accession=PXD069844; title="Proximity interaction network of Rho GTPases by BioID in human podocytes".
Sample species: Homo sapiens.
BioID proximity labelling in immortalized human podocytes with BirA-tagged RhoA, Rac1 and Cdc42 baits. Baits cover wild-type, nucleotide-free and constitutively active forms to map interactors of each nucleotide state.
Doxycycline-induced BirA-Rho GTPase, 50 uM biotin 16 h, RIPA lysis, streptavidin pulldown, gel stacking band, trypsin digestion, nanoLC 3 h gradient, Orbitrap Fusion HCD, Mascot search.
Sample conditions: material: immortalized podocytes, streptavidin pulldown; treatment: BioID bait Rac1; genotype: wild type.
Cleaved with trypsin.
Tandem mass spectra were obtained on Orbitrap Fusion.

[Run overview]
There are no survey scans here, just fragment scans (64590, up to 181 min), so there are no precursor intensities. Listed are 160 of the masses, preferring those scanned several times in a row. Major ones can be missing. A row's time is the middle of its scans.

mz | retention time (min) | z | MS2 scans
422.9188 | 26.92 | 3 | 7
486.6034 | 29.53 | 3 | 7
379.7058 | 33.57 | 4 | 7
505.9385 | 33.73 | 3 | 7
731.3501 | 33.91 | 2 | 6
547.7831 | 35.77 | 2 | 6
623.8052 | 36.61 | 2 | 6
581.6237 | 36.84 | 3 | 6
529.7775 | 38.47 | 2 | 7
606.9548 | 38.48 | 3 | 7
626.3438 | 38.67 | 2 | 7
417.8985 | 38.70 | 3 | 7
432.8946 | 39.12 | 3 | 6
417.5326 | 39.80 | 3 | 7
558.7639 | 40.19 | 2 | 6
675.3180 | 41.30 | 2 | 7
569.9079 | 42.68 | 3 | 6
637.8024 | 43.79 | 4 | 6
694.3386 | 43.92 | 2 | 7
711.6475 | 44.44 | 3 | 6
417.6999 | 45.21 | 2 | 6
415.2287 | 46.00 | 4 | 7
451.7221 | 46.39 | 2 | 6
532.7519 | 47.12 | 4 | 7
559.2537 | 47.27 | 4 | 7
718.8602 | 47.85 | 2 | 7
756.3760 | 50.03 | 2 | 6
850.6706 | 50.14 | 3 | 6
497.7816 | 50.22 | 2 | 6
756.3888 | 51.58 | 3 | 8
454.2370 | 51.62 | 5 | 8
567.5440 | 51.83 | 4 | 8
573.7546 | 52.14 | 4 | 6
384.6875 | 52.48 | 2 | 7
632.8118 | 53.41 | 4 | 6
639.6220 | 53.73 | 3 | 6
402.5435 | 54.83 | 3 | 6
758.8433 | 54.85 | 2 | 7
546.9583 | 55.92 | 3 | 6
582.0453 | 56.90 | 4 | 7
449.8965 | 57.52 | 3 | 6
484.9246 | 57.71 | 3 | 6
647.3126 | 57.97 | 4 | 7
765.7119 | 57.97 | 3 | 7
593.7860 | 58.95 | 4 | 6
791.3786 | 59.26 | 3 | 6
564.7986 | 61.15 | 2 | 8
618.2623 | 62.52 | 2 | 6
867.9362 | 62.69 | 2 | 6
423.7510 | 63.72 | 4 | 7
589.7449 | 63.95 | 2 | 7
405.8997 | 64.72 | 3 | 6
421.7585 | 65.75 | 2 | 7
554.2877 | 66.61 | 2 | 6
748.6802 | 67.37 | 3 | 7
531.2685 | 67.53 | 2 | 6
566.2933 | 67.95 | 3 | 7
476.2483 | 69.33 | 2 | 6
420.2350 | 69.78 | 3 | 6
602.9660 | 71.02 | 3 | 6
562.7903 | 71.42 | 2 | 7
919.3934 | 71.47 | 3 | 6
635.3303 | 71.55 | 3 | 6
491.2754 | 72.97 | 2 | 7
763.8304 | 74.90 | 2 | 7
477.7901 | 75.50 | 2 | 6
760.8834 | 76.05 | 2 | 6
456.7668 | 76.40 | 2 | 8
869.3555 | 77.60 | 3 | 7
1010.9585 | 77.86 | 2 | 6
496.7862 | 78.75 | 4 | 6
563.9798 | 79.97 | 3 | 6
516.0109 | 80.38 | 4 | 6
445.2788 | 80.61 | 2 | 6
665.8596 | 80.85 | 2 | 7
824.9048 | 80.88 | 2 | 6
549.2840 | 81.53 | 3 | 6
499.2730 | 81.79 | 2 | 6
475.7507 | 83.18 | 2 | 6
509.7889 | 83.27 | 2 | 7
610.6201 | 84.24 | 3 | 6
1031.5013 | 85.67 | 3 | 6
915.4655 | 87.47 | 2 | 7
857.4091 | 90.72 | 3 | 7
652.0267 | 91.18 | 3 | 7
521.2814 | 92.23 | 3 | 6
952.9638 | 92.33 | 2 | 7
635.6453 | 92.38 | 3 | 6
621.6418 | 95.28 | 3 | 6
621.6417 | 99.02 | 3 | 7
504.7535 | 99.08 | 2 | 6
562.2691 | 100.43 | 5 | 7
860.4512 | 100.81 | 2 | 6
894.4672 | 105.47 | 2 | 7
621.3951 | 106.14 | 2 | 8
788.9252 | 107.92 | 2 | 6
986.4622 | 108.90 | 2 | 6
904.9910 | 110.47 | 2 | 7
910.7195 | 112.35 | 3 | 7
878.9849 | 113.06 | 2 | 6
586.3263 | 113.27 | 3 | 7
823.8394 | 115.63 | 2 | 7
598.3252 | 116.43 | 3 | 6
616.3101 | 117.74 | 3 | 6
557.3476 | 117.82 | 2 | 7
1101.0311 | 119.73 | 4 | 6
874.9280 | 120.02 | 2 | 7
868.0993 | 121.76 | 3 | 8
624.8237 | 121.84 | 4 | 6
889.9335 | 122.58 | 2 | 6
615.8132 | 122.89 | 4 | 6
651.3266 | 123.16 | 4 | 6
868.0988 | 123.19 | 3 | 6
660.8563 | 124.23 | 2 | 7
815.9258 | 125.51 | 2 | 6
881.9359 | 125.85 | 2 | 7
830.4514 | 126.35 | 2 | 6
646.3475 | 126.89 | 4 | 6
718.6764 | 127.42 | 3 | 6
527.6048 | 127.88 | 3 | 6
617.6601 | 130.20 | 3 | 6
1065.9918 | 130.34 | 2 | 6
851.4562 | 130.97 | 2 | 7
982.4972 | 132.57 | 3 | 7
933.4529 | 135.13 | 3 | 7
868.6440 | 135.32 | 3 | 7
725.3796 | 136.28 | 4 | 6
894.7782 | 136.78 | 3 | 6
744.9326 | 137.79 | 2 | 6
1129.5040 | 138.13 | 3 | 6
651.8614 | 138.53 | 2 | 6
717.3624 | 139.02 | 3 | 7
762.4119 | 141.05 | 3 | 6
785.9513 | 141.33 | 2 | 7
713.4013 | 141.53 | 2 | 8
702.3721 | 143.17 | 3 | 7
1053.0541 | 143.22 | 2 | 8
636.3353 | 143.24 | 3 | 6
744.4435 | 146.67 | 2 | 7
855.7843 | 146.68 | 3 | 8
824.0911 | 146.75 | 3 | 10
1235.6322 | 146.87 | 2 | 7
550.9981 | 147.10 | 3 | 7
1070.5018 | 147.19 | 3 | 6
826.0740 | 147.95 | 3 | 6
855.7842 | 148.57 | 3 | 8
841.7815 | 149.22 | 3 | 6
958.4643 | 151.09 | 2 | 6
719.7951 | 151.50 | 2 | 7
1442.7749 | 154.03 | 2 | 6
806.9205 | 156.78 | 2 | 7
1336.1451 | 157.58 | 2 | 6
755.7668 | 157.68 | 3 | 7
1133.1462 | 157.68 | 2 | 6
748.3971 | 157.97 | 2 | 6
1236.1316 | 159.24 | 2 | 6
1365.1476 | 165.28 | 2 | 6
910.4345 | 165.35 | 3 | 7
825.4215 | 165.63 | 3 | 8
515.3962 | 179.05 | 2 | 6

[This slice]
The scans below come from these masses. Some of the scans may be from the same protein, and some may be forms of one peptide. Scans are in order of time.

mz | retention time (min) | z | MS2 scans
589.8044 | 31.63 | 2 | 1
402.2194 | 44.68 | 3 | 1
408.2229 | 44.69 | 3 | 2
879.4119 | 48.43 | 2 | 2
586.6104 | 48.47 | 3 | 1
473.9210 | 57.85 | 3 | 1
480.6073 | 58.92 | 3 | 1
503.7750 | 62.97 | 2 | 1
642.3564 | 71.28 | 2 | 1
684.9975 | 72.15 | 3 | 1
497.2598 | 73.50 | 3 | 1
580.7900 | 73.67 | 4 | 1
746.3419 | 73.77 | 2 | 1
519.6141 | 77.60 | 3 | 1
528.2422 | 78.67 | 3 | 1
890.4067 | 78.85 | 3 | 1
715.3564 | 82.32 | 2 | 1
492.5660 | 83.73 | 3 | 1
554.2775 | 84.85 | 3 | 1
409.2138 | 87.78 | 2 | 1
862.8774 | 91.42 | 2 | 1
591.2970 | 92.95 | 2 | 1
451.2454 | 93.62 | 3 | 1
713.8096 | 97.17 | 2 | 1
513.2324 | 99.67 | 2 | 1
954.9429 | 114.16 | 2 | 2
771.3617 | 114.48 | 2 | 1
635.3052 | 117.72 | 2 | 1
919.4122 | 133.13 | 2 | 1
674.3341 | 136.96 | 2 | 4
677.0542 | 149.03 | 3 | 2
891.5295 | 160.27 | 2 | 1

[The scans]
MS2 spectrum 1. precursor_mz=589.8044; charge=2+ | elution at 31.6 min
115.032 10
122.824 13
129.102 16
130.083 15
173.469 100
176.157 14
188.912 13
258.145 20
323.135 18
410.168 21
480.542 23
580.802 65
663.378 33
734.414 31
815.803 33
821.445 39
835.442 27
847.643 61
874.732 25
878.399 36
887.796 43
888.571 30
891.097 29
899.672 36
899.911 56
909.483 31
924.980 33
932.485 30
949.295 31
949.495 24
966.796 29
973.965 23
Peak annotations:
y6	663.378
y7	734.414
y8	821.445
y9	949.495
y1-H2O	129.102
y2-NH3	258.145
y9-NH3	932.485
precursor-H2O(2+)	580.802
Match: QTQSASSTLQK
Chance of being right: 90%
Source protein: Mitogen-activated protein kinase kinase kinase kinase 4 (MAP4K4, O95819)

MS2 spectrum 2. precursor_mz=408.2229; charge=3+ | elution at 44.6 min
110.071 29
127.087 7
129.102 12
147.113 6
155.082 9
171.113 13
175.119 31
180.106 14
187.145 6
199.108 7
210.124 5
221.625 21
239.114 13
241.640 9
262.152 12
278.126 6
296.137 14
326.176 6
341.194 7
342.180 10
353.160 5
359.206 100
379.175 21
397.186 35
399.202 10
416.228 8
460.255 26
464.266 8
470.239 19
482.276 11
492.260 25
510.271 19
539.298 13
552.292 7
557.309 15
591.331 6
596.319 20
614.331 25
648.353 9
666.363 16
Peak annotations:
y1	175.119
y2	262.152
y3	359.206
y3(2+)	180.106
y4	460.255
y5	557.309
y6	614.331
y9(2+)	464.266
b3	296.137
b4	397.186
b5	510.271
b7	666.363
y3-H2O	341.194
y3-NH3	342.180
y4-H2O(2+)	221.625
y5-H2O	539.298
y6-H2O	596.319
b3-H2O	278.126
b4-H2O	379.175
b5-H2O	492.260
b6-H2O	591.331
b7-H2O	648.353
a5	482.276
int(GP-CO)	127.087
int(GP)	155.082
int(PT-CO)	171.113
int(PT)	199.108
int(HT)	239.114
imm H	110.071
Match: SAHTLVGPTPSR
Chance of being right: 99%
Source protein: Isoform 3 of Treacle protein (TCOF1, Q13428-3)

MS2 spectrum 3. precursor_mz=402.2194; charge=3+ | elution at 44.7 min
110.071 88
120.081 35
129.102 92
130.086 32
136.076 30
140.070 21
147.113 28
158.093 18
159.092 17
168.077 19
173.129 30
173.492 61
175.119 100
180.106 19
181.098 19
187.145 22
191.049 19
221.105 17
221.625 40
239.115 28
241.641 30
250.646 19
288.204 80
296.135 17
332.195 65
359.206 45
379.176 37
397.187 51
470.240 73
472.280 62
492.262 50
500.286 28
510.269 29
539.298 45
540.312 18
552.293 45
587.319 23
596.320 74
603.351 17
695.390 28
Against scan 2, this peptide measures about 18.01 Da lighter. Shared peaks include scan 2's b3, b4, b5, y1, y3 and y3(2+). Shifted by that mass: that scan's y5 to 539.298, y6 to 596.320.
Peak annotations:
y1	175.119
y3	359.206
y3(2+)	180.106
y4(2+)	221.625
y5	539.298
y6	596.320
y7	695.390
b3	296.135
b4	397.187
b5	510.269
y1-NH3	158.093
b4-H2O	379.176
b5-H2O	492.262
int(PT[Dehydrated])	181.098
int(HT-H2O)	221.105
int(HT)	239.115
imm H	110.071
Match: SAHTLVGPT[Dehydrated]PSR
Chance of being right: 85%
Source protein: Isoform 3 of Treacle protein (TCOF1, Q13428-3)

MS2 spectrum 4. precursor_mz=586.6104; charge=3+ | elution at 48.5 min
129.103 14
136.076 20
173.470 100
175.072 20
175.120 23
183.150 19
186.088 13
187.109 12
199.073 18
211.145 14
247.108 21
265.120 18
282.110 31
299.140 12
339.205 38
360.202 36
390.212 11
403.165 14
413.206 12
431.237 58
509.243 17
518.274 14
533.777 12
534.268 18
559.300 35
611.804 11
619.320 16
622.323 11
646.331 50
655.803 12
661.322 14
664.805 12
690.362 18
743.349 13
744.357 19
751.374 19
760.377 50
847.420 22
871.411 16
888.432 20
Peak annotations:
y1	175.120
y3	360.202
y4	431.237
y5	559.300
y6	646.331
y7	760.377
y8	888.432
b4	413.206
y7-NH3	743.349
y8-NH3	871.411
y13-NH3(2+)	664.805
b3-H2O	282.110
a2	175.072
int(PL-CO)	183.150
int(QG)	186.088
int(PL)	211.145
int(PLQ)	339.205
Match: DSPLQGSGQQNSQAGQR
Chance of being right: 99%
Source protein: Mitogen-activated protein kinase kinase kinase kinase 4 (MAP4K4, O95819)

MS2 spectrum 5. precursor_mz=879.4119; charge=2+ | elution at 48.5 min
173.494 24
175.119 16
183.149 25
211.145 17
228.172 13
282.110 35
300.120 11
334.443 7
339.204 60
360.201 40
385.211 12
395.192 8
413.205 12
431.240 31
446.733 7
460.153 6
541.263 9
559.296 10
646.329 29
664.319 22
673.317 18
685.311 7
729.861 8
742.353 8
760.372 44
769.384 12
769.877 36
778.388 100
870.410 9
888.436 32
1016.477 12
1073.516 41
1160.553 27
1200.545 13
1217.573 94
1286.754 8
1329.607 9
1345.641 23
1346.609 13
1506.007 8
Same neutral mass as scan 4, at another charge and at about the same time. Shared peaks include that scan's b4, y1, y3, y4, y5, y6, y7 and y8.
Peak annotations:
y1	175.119
y3	360.201
y4	431.240
y5	559.296
y6	646.329
y7	760.372
y8	888.436
y9	1016.477
y10	1073.516
y11	1160.553
y12	1217.573
y13	1345.641
y13(2+)	673.317
y14(2+)	729.861
y15(2+)	778.388
b3	300.120
b4	413.205
b5	541.263
b7	685.311
b9	870.410
y7-H2O	742.353
y12-NH3	1200.545
y13-H2O(2+)	664.319
y15-H2O(2+)	769.384
y15-NH3(2+)	769.877
b3-H2O	282.110
b4-H2O	395.192
a4	385.211
int(PL-CO)	183.149
int(PL)	211.145
int(PLQ)	339.204
Match: DSPLQGSGQQNSQAGQR
Chance of being right: 99%
Source protein: Mitogen-activated protein kinase kinase kinase kinase 4 (MAP4K4, O95819)

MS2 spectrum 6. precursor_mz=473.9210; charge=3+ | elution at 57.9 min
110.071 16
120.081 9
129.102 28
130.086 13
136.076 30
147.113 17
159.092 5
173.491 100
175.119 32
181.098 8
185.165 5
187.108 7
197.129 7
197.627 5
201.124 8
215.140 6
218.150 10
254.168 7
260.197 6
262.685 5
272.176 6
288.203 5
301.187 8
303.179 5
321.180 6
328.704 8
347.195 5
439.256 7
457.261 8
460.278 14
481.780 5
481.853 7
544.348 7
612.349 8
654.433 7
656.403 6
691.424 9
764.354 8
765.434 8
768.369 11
Peak annotations:
y1	147.113
y2	218.150
y3	347.195
y4	460.278
y6	656.403
y6(2+)	328.704
b6	764.354
y1-H2O	129.102
y1-NH3	130.086
y2-NH3	201.124
int(PVLE)	439.256
imm Y	136.076
Match: KTQYENPVLEAK
Chance of being right: 90%
Source protein: Membrane-associated guanylate kinase, WW and PDZ domain-containing protein 1 (MAGI1, Q96QZ7)

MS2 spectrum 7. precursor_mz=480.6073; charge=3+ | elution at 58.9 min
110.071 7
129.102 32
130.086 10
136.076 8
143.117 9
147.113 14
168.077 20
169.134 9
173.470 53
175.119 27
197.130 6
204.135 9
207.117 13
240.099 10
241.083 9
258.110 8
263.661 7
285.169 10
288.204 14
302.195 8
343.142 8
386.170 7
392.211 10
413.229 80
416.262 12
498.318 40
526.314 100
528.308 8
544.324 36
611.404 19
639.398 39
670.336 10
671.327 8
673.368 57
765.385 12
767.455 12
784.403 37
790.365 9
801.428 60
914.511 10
Peak annotations:
y1	175.119
y2	288.204
y3	416.262
y4	544.324
y5	673.368
y6	801.428
y7	914.511
b2	285.169
b3	413.229
b3(2+)	207.117
b4	526.314
b4(2+)	263.661
b5	639.398
b6	767.455
y6-NH3	784.403
y6-H2O(2+)	392.211
a4	498.318
a5	611.404
int(QE-H2O)	240.099
int(QE)	258.110
int(QEQ)	386.170
Match: RQQLLQEQQLR
Chance of being right: 99%
Source protein: Mitogen-activated protein kinase kinase kinase kinase 4 (MAP4K4, O95819)

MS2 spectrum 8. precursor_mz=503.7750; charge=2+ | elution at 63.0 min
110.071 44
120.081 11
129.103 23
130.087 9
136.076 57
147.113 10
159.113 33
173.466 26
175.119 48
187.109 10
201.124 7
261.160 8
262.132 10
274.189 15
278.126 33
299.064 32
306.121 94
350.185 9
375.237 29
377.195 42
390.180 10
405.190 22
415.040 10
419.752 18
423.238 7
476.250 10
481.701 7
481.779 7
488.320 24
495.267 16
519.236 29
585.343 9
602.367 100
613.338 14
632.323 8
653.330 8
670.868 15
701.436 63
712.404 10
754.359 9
Peak annotations:
y1	175.119
y2	274.189
y3	375.237
y4	488.320
y5	602.367
y6	701.436
y7(2+)	419.752
b3	306.121
b4	405.190
b5	519.236
b6	632.323
y5-NH3	585.343
a3	278.126
a4	377.195
precursor-NH3(2+)	495.267
int(TV)	201.124
imm H	110.071
Match: [Gln->pyro-Glu]-QGHVNLTVR
Chance of being right: 99%
Source protein: Membrane-associated guanylate kinase, WW and PDZ domain-containing protein 1 (MAGI1, Q96QZ7)

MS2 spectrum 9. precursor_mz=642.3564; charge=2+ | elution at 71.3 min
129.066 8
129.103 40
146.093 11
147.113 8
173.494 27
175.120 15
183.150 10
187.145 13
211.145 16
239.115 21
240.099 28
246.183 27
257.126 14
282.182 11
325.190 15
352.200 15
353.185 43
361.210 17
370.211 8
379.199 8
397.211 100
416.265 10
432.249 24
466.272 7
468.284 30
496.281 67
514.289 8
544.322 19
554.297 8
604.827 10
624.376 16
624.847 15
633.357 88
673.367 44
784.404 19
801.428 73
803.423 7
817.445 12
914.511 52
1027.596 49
Against scan 7, this peptide measures about 156.10 Da lighter. The peaks in common include that scan's y1, y3, y4, y5, y6 and y7. Shifted by that mass: scan 7's b3 to 257.126 (b2 here), b4 to 370.211 (b3 here).
Peak annotations:
y1	175.120
y3	416.265
y4	544.322
y5	673.367
y6	801.428
y7	914.511
y8	1027.596
b2	257.126
b3	370.211
y6-NH3	784.404
b2-H2O	239.115
b2-NH3	240.099
b3-H2O	352.200
b3-NH3	353.185
b4-NH3	466.272
precursor-H2O(2+)	633.357
Match: QQLLQEQQLR
Chance of being right: 99%
Source protein: Mitogen-activated protein kinase kinase kinase kinase 4 (MAP4K4, O95819)

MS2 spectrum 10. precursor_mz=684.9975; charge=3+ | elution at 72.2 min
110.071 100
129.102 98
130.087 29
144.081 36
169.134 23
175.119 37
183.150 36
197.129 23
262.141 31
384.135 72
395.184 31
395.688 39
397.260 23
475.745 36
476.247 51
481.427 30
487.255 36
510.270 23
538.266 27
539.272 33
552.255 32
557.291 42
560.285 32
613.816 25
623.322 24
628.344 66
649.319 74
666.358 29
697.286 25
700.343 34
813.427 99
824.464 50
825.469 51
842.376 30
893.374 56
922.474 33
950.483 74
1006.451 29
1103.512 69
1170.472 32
Peak annotations:
y2	262.141
y4	487.255
y8	893.374
y9	1006.451
y10	1103.512
y10(2+)	552.255
b6	700.343
b7	813.427
b8	950.483
b8(2+)	475.745
y1-H2O	129.102
y1-NH3	130.087
imm H	110.071
Match: RNDNSILHPLGTC[Carboxymethyl]SPQDK
Chance of being right: 90%
Source protein: Partitioning defective 3 homolog B (PARD3B, Q8TEW8)

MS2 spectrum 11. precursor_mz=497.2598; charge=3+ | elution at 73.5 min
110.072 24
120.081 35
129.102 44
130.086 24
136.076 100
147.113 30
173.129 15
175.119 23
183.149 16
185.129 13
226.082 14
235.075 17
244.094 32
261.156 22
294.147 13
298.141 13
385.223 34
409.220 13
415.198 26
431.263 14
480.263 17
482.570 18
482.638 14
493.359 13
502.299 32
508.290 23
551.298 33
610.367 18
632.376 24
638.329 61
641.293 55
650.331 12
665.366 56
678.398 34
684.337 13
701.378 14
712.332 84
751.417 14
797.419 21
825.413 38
Peak annotations:
y1	147.113
y2	261.156
y4	431.263
y5	502.299
y6	665.366
b3	415.198
b5	641.293
b6	712.332
b7	825.413
y1-H2O	129.102
y1-NH3	130.086
a6	684.337
a7	797.419
int(AL)	185.129
int(PEA)	298.141
imm Y	136.076
Match: REEPEALYAAVNK
Chance of being right: 99%
Source protein: Intersectin-2 (ITSN2, Q9NZM3)

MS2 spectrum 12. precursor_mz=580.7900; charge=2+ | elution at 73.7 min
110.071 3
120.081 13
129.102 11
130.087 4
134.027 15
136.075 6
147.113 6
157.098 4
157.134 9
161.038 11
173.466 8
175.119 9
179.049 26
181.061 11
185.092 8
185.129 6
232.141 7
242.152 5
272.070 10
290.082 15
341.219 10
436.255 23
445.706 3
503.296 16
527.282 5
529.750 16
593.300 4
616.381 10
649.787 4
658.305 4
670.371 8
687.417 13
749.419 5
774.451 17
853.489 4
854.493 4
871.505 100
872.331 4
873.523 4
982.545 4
Peak annotations:
y1	175.119
y4	503.296
y5	616.381
y6	687.417
y7	774.451
y8	871.505
y8(2+)	436.255
b2	290.082
y8-H2O	853.489
y9-NH3	982.545
b2-H2O	272.070
a1	134.027
int(PS-CO)	157.098
int(AI-CO)	157.134
int(PS)	185.092
int(AI)	185.129
y8-H2O isotope	854.493
Match: C[Carboxymethyl]QPSAITLNR
Chance of being right: 99%
Source protein: Nuclear protein localization protein 4 homolog (NPLOC4, Q8TAT6)

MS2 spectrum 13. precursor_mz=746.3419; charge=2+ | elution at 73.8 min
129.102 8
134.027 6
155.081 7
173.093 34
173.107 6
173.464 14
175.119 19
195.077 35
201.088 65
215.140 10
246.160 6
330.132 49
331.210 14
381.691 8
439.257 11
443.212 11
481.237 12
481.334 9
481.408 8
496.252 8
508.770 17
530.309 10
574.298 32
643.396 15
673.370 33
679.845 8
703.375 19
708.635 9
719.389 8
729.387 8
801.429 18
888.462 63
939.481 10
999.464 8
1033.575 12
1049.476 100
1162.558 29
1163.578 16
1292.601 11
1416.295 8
Peak annotations:
y1	175.119
y3	331.210
y5	574.298
y6	673.370
y7	801.429
y8	888.462
y9	1049.476
y10	1162.558
b2	201.088
b3	330.132
b4	443.212
a2	173.093
Match: AEELC[Carboxymethyl]SQVNEGVR
Chance of being right: 99%
Source protein: Intersectin-2 (ITSN2, Q9NZM3) (or a close relative)

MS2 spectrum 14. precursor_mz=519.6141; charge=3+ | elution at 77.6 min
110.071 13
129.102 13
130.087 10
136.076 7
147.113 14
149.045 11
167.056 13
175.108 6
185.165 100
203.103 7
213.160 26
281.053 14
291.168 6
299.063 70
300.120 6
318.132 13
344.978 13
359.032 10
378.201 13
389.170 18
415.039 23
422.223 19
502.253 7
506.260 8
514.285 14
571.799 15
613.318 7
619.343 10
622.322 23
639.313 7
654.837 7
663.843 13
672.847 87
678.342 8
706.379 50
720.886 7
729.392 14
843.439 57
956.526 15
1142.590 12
Peak annotations:
y1	147.113
y3	291.168
y4	378.201
y5	506.260
y6	619.343
y7	706.379
y8	843.439
y8(2+)	422.223
y9	956.526
y10(2+)	514.285
y11	1142.590
y11(2+)	571.799
y12(2+)	622.322
y13(2+)	672.847
y14(2+)	729.392
b2	213.160
y1-H2O	129.102
y1-NH3	130.087
y12-H2O(2+)	613.318
y13-H2O(2+)	663.843
a2	185.165
int(TT-CO)	175.108
int(TT)	203.103
int(TTD-H2O)	300.120
int(TTD)	318.132
int(TTDA)	389.170
imm H	110.071
Match: VITTDALHSLQSGSK
Chance of being right: 99%
Source protein: Membrane-associated guanylate kinase, WW and PDZ domain-containing protein 1 (MAGI1, Q96QZ7)

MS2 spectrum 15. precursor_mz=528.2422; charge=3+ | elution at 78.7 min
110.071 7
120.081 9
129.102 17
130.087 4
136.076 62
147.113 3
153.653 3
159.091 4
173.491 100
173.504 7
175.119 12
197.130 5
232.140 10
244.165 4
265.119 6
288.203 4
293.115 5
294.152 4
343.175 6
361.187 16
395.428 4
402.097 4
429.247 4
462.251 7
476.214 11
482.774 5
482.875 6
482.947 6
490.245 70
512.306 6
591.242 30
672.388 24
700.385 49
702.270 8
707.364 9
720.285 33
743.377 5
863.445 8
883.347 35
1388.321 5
Peak annotations:
y1	175.119
y2	232.140
y3	361.187
y4	476.214
y5	591.242
y6	720.285
y7	883.347
b3	343.175
b4	490.245
b5(2+)	294.152
b6	700.385
b7	863.445
y6-H2O	702.270
a4	462.251
a6	672.388
int(YE-CO)	265.119
int(YE)	293.115
imm F	120.081
imm Y	136.076
Match: REGFPLYEDDEGR
Chance of being right: 99%
Source protein: Partitioning defective 3 homolog B (PARD3B, Q8TEW8)

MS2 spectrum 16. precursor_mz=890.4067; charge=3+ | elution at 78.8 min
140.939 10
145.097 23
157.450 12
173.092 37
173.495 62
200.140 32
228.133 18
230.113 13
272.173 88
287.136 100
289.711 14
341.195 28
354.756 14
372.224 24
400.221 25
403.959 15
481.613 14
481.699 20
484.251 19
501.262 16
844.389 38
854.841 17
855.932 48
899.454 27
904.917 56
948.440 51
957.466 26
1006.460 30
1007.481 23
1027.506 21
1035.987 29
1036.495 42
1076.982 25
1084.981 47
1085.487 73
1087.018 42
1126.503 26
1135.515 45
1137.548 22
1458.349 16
Peak annotations:
y2	272.173
y9	1137.548
y16(2+)	904.917
y17(2+)	948.440
y20(2+)	1084.981
y21(2+)	1135.515
b2	173.092
b3	287.136
b4	400.221
y3-H3PO4	341.195
y16-H3PO4(2+)	855.932
y19-H3PO4(2+)	1007.481
y20-H3PO4(2+)	1035.987
y21-H2O(2+)	1126.503
a2	145.097
a4	372.224
int(NL-CO)	200.140
int(NL)	228.133
int(ASA)	230.113
int(LQQN)	484.251
y20-H3PO4(2+) isotope	1036.495
y20(2+) isotope	1085.487
Match: TANLTGTDSPETDASASLQQNKS[Phospho]PR
Chance of being right: 90%
Source protein: Partitioning defective 3 homolog B (PARD3B, Q8TEW8)

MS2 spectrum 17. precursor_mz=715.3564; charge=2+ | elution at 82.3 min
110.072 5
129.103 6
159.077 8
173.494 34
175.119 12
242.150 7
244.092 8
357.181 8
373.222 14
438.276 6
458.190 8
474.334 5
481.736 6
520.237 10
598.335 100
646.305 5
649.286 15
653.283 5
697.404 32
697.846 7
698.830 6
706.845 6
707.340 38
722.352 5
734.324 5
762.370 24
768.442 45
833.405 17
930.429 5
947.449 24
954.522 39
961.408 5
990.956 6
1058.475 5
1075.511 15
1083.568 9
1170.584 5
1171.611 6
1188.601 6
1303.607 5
Peak annotations:
y1	175.119
y3	373.222
y5	598.335
y6	697.404
y7	768.442
y8	954.522
y9	1083.568
b2	159.077
b5-H2O	458.190
precursor-NH3(2+)	706.845
Match: TGTSEWAVPQPTR
Chance of being right: 99%
Source protein: Intersectin-2 (ITSN2, Q9NZM3)
Likely interfering peptide: QDLQNALEESER/2 at m/z 716.34, with b3 357.181, y4 520.237, y5 649.286, y6 762.370, y7 833.405, y8 947.449, y9 1075.511, y10 1188.601

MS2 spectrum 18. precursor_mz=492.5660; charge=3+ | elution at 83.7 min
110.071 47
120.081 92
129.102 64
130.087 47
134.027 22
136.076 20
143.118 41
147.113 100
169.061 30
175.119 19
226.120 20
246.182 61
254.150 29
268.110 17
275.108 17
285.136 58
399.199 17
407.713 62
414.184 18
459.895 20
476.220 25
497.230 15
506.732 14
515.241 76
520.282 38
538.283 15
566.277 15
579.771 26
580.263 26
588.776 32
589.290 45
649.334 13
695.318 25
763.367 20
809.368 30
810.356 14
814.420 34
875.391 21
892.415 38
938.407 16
Peak annotations:
y1	147.113
y2	246.182
y4	520.282
y5	649.334
y6	763.367
y7	892.415
y8(2+)	515.241
y9(2+)	588.776
b7(2+)	414.184
y1-H2O	129.102
y1-NH3	130.087
y7-NH3	875.391
y8-NH3(2+)	506.732
y9-H2O(2+)	579.771
y9-NH3(2+)	580.263
b2-H2O	169.061
b5-H2O	566.277
b6-H2O	695.318
b7-H2O	809.368
b7-NH3	810.356
b8-H2O	938.407
int(C[Carboxymethyl]I)	275.108
int(FH)	285.136
imm H	110.071
imm F	120.081
Match: EGLFHENEC[Carboxymethyl]IVK
Chance of being right: 99%
Source protein: Partitioning defective 3 homolog B (PARD3B, Q8TEW8)

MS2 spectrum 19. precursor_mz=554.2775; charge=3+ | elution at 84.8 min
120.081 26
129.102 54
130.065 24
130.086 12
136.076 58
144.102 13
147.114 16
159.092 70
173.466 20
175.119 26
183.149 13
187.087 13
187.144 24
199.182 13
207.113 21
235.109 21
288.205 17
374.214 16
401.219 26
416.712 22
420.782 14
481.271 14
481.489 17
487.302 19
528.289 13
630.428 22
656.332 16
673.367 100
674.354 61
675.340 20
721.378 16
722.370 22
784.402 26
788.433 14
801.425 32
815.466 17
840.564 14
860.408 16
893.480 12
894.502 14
Peak annotations:
y1	175.119
y3	374.214
y4	487.302
y6	673.367
y7	801.425
y7(2+)	401.219
b7	860.408
y7-NH3	784.402
b4-H2O(2+)	207.113
imm W	159.092
Match: KNTSGWWQGELQAR
Chance of being right: 90%
Source protein: Intersectin-2 (ITSN2, Q9NZM3)

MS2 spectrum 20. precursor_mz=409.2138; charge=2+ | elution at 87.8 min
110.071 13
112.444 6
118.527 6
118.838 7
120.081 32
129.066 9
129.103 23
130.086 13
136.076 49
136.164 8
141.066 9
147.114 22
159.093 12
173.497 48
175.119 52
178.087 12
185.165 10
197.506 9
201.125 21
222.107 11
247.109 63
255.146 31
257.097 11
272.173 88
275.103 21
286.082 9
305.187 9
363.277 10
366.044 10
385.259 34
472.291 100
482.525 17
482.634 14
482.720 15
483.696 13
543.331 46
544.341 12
Peak annotations:
y1	175.119
y2	272.173
y3	385.259
y4	472.291
y5	543.331
b2	275.103
y2-NH3	255.146
b2-H2O	257.097
a2	247.109
int(SL)	201.125
imm Y	136.076
Match: [Gln->pyro-Glu]-QYASLPR
Chance of being right: 99%
Source protein: Partitioning defective 3 homolog B (PARD3B, Q8TEW8)

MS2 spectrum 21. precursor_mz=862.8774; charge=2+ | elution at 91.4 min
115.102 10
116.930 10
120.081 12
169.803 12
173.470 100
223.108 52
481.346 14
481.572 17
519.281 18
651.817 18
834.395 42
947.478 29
Peak annotations:
y5	519.281
y8	834.395
y9	947.478
y12(2+)	651.817
a2	223.108
Match: SYDGPEEIEADGLSDK
Chance of being right: 90%
Source protein: Partitioning defective 3 homolog B (PARD3B, Q8TEW8)

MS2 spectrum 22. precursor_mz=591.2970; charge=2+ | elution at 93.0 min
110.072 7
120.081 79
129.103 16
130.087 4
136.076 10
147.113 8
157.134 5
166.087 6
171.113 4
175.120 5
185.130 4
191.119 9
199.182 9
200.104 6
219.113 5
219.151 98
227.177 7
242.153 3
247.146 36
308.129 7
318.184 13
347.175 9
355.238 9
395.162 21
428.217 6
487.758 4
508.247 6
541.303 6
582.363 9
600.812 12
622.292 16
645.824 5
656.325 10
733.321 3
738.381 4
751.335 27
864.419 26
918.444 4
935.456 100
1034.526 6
Peak annotations:
y1	147.113
y2	308.129
y3	395.162
y4	508.247
y5	622.292
y6	751.335
y7	864.419
y8	935.456
y9	1034.526
b2	247.146
b3	318.184
y1-H2O	129.103
y1-NH3	130.087
y6-H2O	733.321
a2	219.151
int(AL-CO)	157.134
int(VA)	171.113
int(AL)	185.130
int(ALEN)	428.217
imm F	120.081
Match: FVALENISC[Carboxymethyl]K
Chance of being right: 99%
Source protein: Nuclear protein localization protein 4 homolog (NPLOC4, Q8TAT6)

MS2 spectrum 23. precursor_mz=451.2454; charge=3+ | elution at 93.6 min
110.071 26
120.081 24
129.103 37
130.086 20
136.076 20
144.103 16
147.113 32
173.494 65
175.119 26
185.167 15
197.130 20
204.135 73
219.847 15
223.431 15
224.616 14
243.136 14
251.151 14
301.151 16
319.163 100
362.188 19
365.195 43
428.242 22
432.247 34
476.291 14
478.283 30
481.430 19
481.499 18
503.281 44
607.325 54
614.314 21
Peak annotations:
y1	147.113
y2	204.135
y3	319.163
y4	432.247
y5	503.281
b3	365.195
b4	478.283
b5	607.325
y1-H2O	129.103
y1-NH3	130.086
y3-H2O	301.151
y6-H2O	614.314
int(LE)	243.136
int(LH)	251.151
imm H	110.071
Match: NLHLELEALN[Deamidated]GK
Chance of being right: 99%
Source protein: Intersectin-2 (ITSN2, Q9NZM3)

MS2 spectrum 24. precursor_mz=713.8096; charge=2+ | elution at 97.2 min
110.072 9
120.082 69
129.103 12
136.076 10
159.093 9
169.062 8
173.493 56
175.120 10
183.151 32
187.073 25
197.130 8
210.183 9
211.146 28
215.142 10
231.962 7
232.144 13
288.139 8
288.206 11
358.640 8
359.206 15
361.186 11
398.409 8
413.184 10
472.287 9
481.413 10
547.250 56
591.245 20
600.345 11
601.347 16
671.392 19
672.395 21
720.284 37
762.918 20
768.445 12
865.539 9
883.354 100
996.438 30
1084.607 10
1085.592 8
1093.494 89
Against scan 15, the neutral mass is about 156.10 Da lighter. Shared peaks include scan 15's y1, y2, y3, y5, y6 and y7. Moved by the same mass: that scan's b3 to 187.073 (b2 here).
Peak annotations:
y1	175.120
y2	232.144
y3	361.186
y5	591.245
y6	720.284
y7	883.354
y8	996.438
y9	1093.494
y9(2+)	547.250
b2	187.073
b2-H2O	169.062
b4-H2O	413.184
int(PL-CO)	183.151
int(PL)	211.146
imm F	120.082
imm Y	136.076
Match: EGFPLYEDDEGR
Chance of being right: 99%
Source protein: Partitioning defective 3 homolog B (PARD3B, Q8TEW8)

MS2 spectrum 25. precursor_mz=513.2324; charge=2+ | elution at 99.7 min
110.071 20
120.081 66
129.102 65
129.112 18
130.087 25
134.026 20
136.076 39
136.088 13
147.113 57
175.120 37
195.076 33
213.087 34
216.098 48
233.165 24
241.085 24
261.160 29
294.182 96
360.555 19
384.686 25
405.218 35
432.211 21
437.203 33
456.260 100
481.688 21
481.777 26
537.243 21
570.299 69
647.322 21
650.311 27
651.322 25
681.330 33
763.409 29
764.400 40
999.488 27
Peak annotations:
y1	147.113
y2	294.182
y4	570.299
b2	241.085
y1-H2O	129.102
y1-NH3	130.087
y3-H2O	405.218
y5-NH3	681.330
y6-NH3(2+)	384.686
a2	213.087
imm F	120.081
Match: [Gln->pyro-Glu]-QESQFEFK
Chance of being right: 98%
Source protein: Membrane-associated guanylate kinase, WW and PDZ domain-containing protein 1 (MAGI1, Q96QZ7)

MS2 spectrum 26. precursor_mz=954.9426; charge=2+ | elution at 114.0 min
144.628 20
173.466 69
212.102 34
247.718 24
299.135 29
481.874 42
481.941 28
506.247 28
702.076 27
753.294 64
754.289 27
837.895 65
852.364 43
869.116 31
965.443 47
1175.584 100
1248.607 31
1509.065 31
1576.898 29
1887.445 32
Peak annotations:
y6	753.294
y7	852.364
y8	965.443
y10	1175.584
y15(2+)	837.895
int(SPN)	299.135
Match: FSPNSSNPIIVSC[Carboxymethyl]GWDK
Chance of being right: 90%
Source protein: Small ribosomal subunit protein RACK1 (RACK1, P63244)

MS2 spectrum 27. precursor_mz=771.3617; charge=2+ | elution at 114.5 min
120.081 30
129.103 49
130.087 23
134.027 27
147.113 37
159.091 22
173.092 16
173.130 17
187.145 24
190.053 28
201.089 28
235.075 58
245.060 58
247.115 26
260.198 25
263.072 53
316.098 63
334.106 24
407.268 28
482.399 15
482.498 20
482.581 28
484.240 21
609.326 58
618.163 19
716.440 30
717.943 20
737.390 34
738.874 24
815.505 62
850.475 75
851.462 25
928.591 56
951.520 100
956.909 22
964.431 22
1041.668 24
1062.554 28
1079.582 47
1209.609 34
Peak annotations:
y1	147.113
y2	260.198
y3	407.268
y5	609.326
y6	737.390
y7	850.475
y8	951.520
y9	1079.582
b2	263.072
b3	334.106
y1-H2O	129.103
y1-NH3	130.087
y9-NH3	1062.554
b2-H2O	245.060
b3-H2O	316.098
a1	134.027
a2	235.075
int(TA)	173.092
int(AE)	201.089
imm F	120.081
Match: C[Carboxymethyl]TAEQTLQSDFLK
Chance of being right: 99%
Source protein: Cyclin-dependent kinase 12 (CDK12, Q9NYV4)

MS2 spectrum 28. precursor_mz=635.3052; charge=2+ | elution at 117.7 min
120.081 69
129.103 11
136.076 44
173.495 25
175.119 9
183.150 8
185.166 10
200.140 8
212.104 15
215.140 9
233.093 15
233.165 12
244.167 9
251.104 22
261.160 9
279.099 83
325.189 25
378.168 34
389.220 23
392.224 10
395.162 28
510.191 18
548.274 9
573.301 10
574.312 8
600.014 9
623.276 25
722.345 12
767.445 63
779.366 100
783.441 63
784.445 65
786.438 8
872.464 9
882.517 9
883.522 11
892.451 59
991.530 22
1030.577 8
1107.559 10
Peak annotations:
y3	395.162
y4	510.191
y5	623.276
y6	722.345
y7	779.366
y8	892.451
b2	279.099
b3	378.168
b5	548.274
y1-H2O	129.103
a2	251.104
imm Y	136.076
Match: YDVLGVIDSC[Carboxymethyl]K
Chance of being right: 99%
Source protein: Membrane-associated guanylate kinase, WW and PDZ domain-containing protein 1 (MAGI1, Q96QZ7)

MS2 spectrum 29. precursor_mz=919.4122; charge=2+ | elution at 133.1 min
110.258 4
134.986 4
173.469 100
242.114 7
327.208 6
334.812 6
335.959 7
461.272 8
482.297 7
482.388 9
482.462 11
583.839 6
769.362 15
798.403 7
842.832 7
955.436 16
Peak annotations:
y4	461.272
y6	769.362
y7	955.436
b3	242.114
Match: [Acetyl]-AGAGGGNDIQWC[Carboxymethyl]FSQVK
Chance of being right: 90%
Source protein: Serine/threonine-protein phosphatase 2A 55 kDa regulatory subunit B alpha isoform (PPP2R2A, P63151)

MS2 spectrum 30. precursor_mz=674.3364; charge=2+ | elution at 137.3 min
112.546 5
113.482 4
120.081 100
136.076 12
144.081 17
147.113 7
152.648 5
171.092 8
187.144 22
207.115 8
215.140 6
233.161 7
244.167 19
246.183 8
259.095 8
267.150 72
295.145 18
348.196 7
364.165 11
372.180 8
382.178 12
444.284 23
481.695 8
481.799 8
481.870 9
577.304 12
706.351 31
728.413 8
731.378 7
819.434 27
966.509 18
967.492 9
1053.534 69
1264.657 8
Peak annotations:
y1	147.113
y2	246.183
y5	577.304
y6	706.351
y7	819.434
y8	966.509
y9	1053.534
b2	295.145
b3	382.178
b3-H2O	364.165
a2	267.150
int(SFI)	348.196
imm F	120.081
Match: FFSFIEGC[Carboxymethyl]LVK
Chance of being right: 99%
Source protein: Mitogen-activated protein kinase kinase kinase kinase 4 (MAP4K4, O95819)

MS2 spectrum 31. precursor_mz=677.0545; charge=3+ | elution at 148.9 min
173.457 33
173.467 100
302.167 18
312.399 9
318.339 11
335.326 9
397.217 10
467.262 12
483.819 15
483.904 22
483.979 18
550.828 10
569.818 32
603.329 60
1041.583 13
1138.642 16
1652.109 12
Peak annotations:
y5	603.329
y5(2+)	302.167
y9	1041.583
y10	1138.642
y10(2+)	569.818
b5	467.262
Match: AGQPLPLTLPPELVPPSFR
Chance of being right: 60%
Source protein: Intersectin-2 (ITSN2, Q9NZM3), if the peptide is right

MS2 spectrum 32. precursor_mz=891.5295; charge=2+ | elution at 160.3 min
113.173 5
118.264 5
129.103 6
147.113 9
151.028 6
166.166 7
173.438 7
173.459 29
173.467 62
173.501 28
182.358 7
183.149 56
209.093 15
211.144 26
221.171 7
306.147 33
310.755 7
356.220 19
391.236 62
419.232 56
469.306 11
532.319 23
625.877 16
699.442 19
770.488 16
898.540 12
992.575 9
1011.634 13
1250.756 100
Peak annotations:
y1	147.113
y6	699.442
y7	770.488
y8	898.540
y9	1011.634
y12	1250.756
y12(2+)	625.877
b2	209.093
b3	306.147
b4	419.232
b5	532.319
y1-H2O	129.103
a4	391.236
int(PL-CO)	183.149
int(PL)	211.144
Match: [Gln->pyro-Glu]-QPPLLPAALQAPTQILK
Chance of being right: 99%
Source protein: Leucine-rich repeat and WD repeat-containing protein 1 (LRWD1, Q9UFC0)

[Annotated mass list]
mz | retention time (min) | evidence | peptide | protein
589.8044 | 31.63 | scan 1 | QTQSASSTLQK | MAP4K4
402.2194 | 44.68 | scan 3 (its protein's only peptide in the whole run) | SAHTLVGPT[Dehydrated]PSR | TCOF1 (rests on one peptide)
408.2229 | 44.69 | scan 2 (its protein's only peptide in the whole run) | SAHTLVGPTPSR | TCOF1 (rests on one peptide)
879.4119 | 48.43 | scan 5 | DSPLQGSGQQNSQAGQR | MAP4K4
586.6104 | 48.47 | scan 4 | DSPLQGSGQQNSQAGQR | MAP4K4
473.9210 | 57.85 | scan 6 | KTQYENPVLEAK | MAGI1
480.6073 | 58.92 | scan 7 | RQQLLQEQQLR | MAP4K4
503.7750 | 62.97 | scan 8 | [Gln->pyro-Glu]-QGHVNLTVR | MAGI1
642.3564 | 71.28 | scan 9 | QQLLQEQQLR | MAP4K4
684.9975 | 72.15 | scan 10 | RNDNSILHPLGTC[Carboxymethyl]SPQDK | PARD3B
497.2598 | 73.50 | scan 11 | REEPEALYAAVNK | ITSN2
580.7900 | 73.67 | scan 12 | C[Carboxymethyl]QPSAITLNR | NPLOC4
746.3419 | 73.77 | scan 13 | AEELC[Carboxymethyl]SQVNEGVR | ITSN2 (or a close relative)
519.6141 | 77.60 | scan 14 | VITTDALHSLQSGSK | MAGI1
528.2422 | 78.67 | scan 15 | REGFPLYEDDEGR | PARD3B
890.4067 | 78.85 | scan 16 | TANLTGTDSPETDASASLQQNKS[Phospho]PR | PARD3B
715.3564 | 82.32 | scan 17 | TGTSEWAVPQPTR | ITSN2
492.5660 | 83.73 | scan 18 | EGLFHENEC[Carboxymethyl]IVK | PARD3B
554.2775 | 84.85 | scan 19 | KNTSGWWQGELQAR | ITSN2
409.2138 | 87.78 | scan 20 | [Gln->pyro-Glu]-QYASLPR | PARD3B
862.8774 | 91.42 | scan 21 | SYDGPEEIEADGLSDK | PARD3B
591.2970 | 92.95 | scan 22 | FVALENISC[Carboxymethyl]K | NPLOC4
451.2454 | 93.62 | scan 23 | NLHLELEALN[Deamidated]GK | ITSN2
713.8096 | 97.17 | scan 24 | EGFPLYEDDEGR | PARD3B
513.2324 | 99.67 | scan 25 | [Gln->pyro-Glu]-QESQFEFK | MAGI1
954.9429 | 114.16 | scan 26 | FSPNSSNPIIVSC[Carboxymethyl]GWDK | RACK1
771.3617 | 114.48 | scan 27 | C[Carboxymethyl]TAEQTLQSDFLK | CDK12
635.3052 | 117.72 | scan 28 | YDVLGVIDSC[Carboxymethyl]K | MAGI1
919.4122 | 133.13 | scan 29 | [Acetyl]-AGAGGGNDIQWC[Carboxymethyl]FSQVK | PPP2R2A
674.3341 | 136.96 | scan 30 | FFSFIEGC[Carboxymethyl]LVK | MAP4K4
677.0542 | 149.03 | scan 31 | AGQPLPLTLPPELVPPSFR (uncertain) | ITSN2, if the peptide is right
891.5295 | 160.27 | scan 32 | [Gln->pyro-Glu]-QPPLLPAALQAPTQILK | LRWD1

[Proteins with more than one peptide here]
- Scans 1, 4, 5, 7, 9 and 30: 5 peptides of Mitogen-activated protein kinase kinase kinase kinase 4 (MAP4K4, O95819). These scans cover residues 262-272, 372-382, 638-654 and 839-849 of its 1239 residues.
- Scans 6, 8, 14, 25 and 28: 5 peptides of Membrane-associated guanylate kinase, WW and PDZ domain-containing protein 1 (MAGI1, Q96QZ7). These scans cover residues 84-94, 201-215, 384-395, 914-922 and 1133-1140 of its 1491 residues.
- Scans 10, 15, 16, 18, 20, 21 and 24: 7 peptides of Partitioning defective 3 homolog B (PARD3B, Q8TEW8). These scans cover residues 245-256, 330-354, 622-639, 788-803, 1038-1050 and 1081-1087 of its 1205 residues.
- Scans 11, 13, 17, 19 and 23: 5 peptides of Intersectin-2 (ITSN2, Q9NZM3). These scans cover residues 233-245, 490-501, 961-973, 1085-1098 and 1385-1397 of its 1697 residues. 1 of the peptides could also come from a close relative. Scan 31 may belong here too.
- Scans 12 and 22: 2 peptides of Nuclear protein localization protein 4 homolog (NPLOC4, Q8TAT6). These scans cover residues 180-189 and 208-217 of its 608 residues.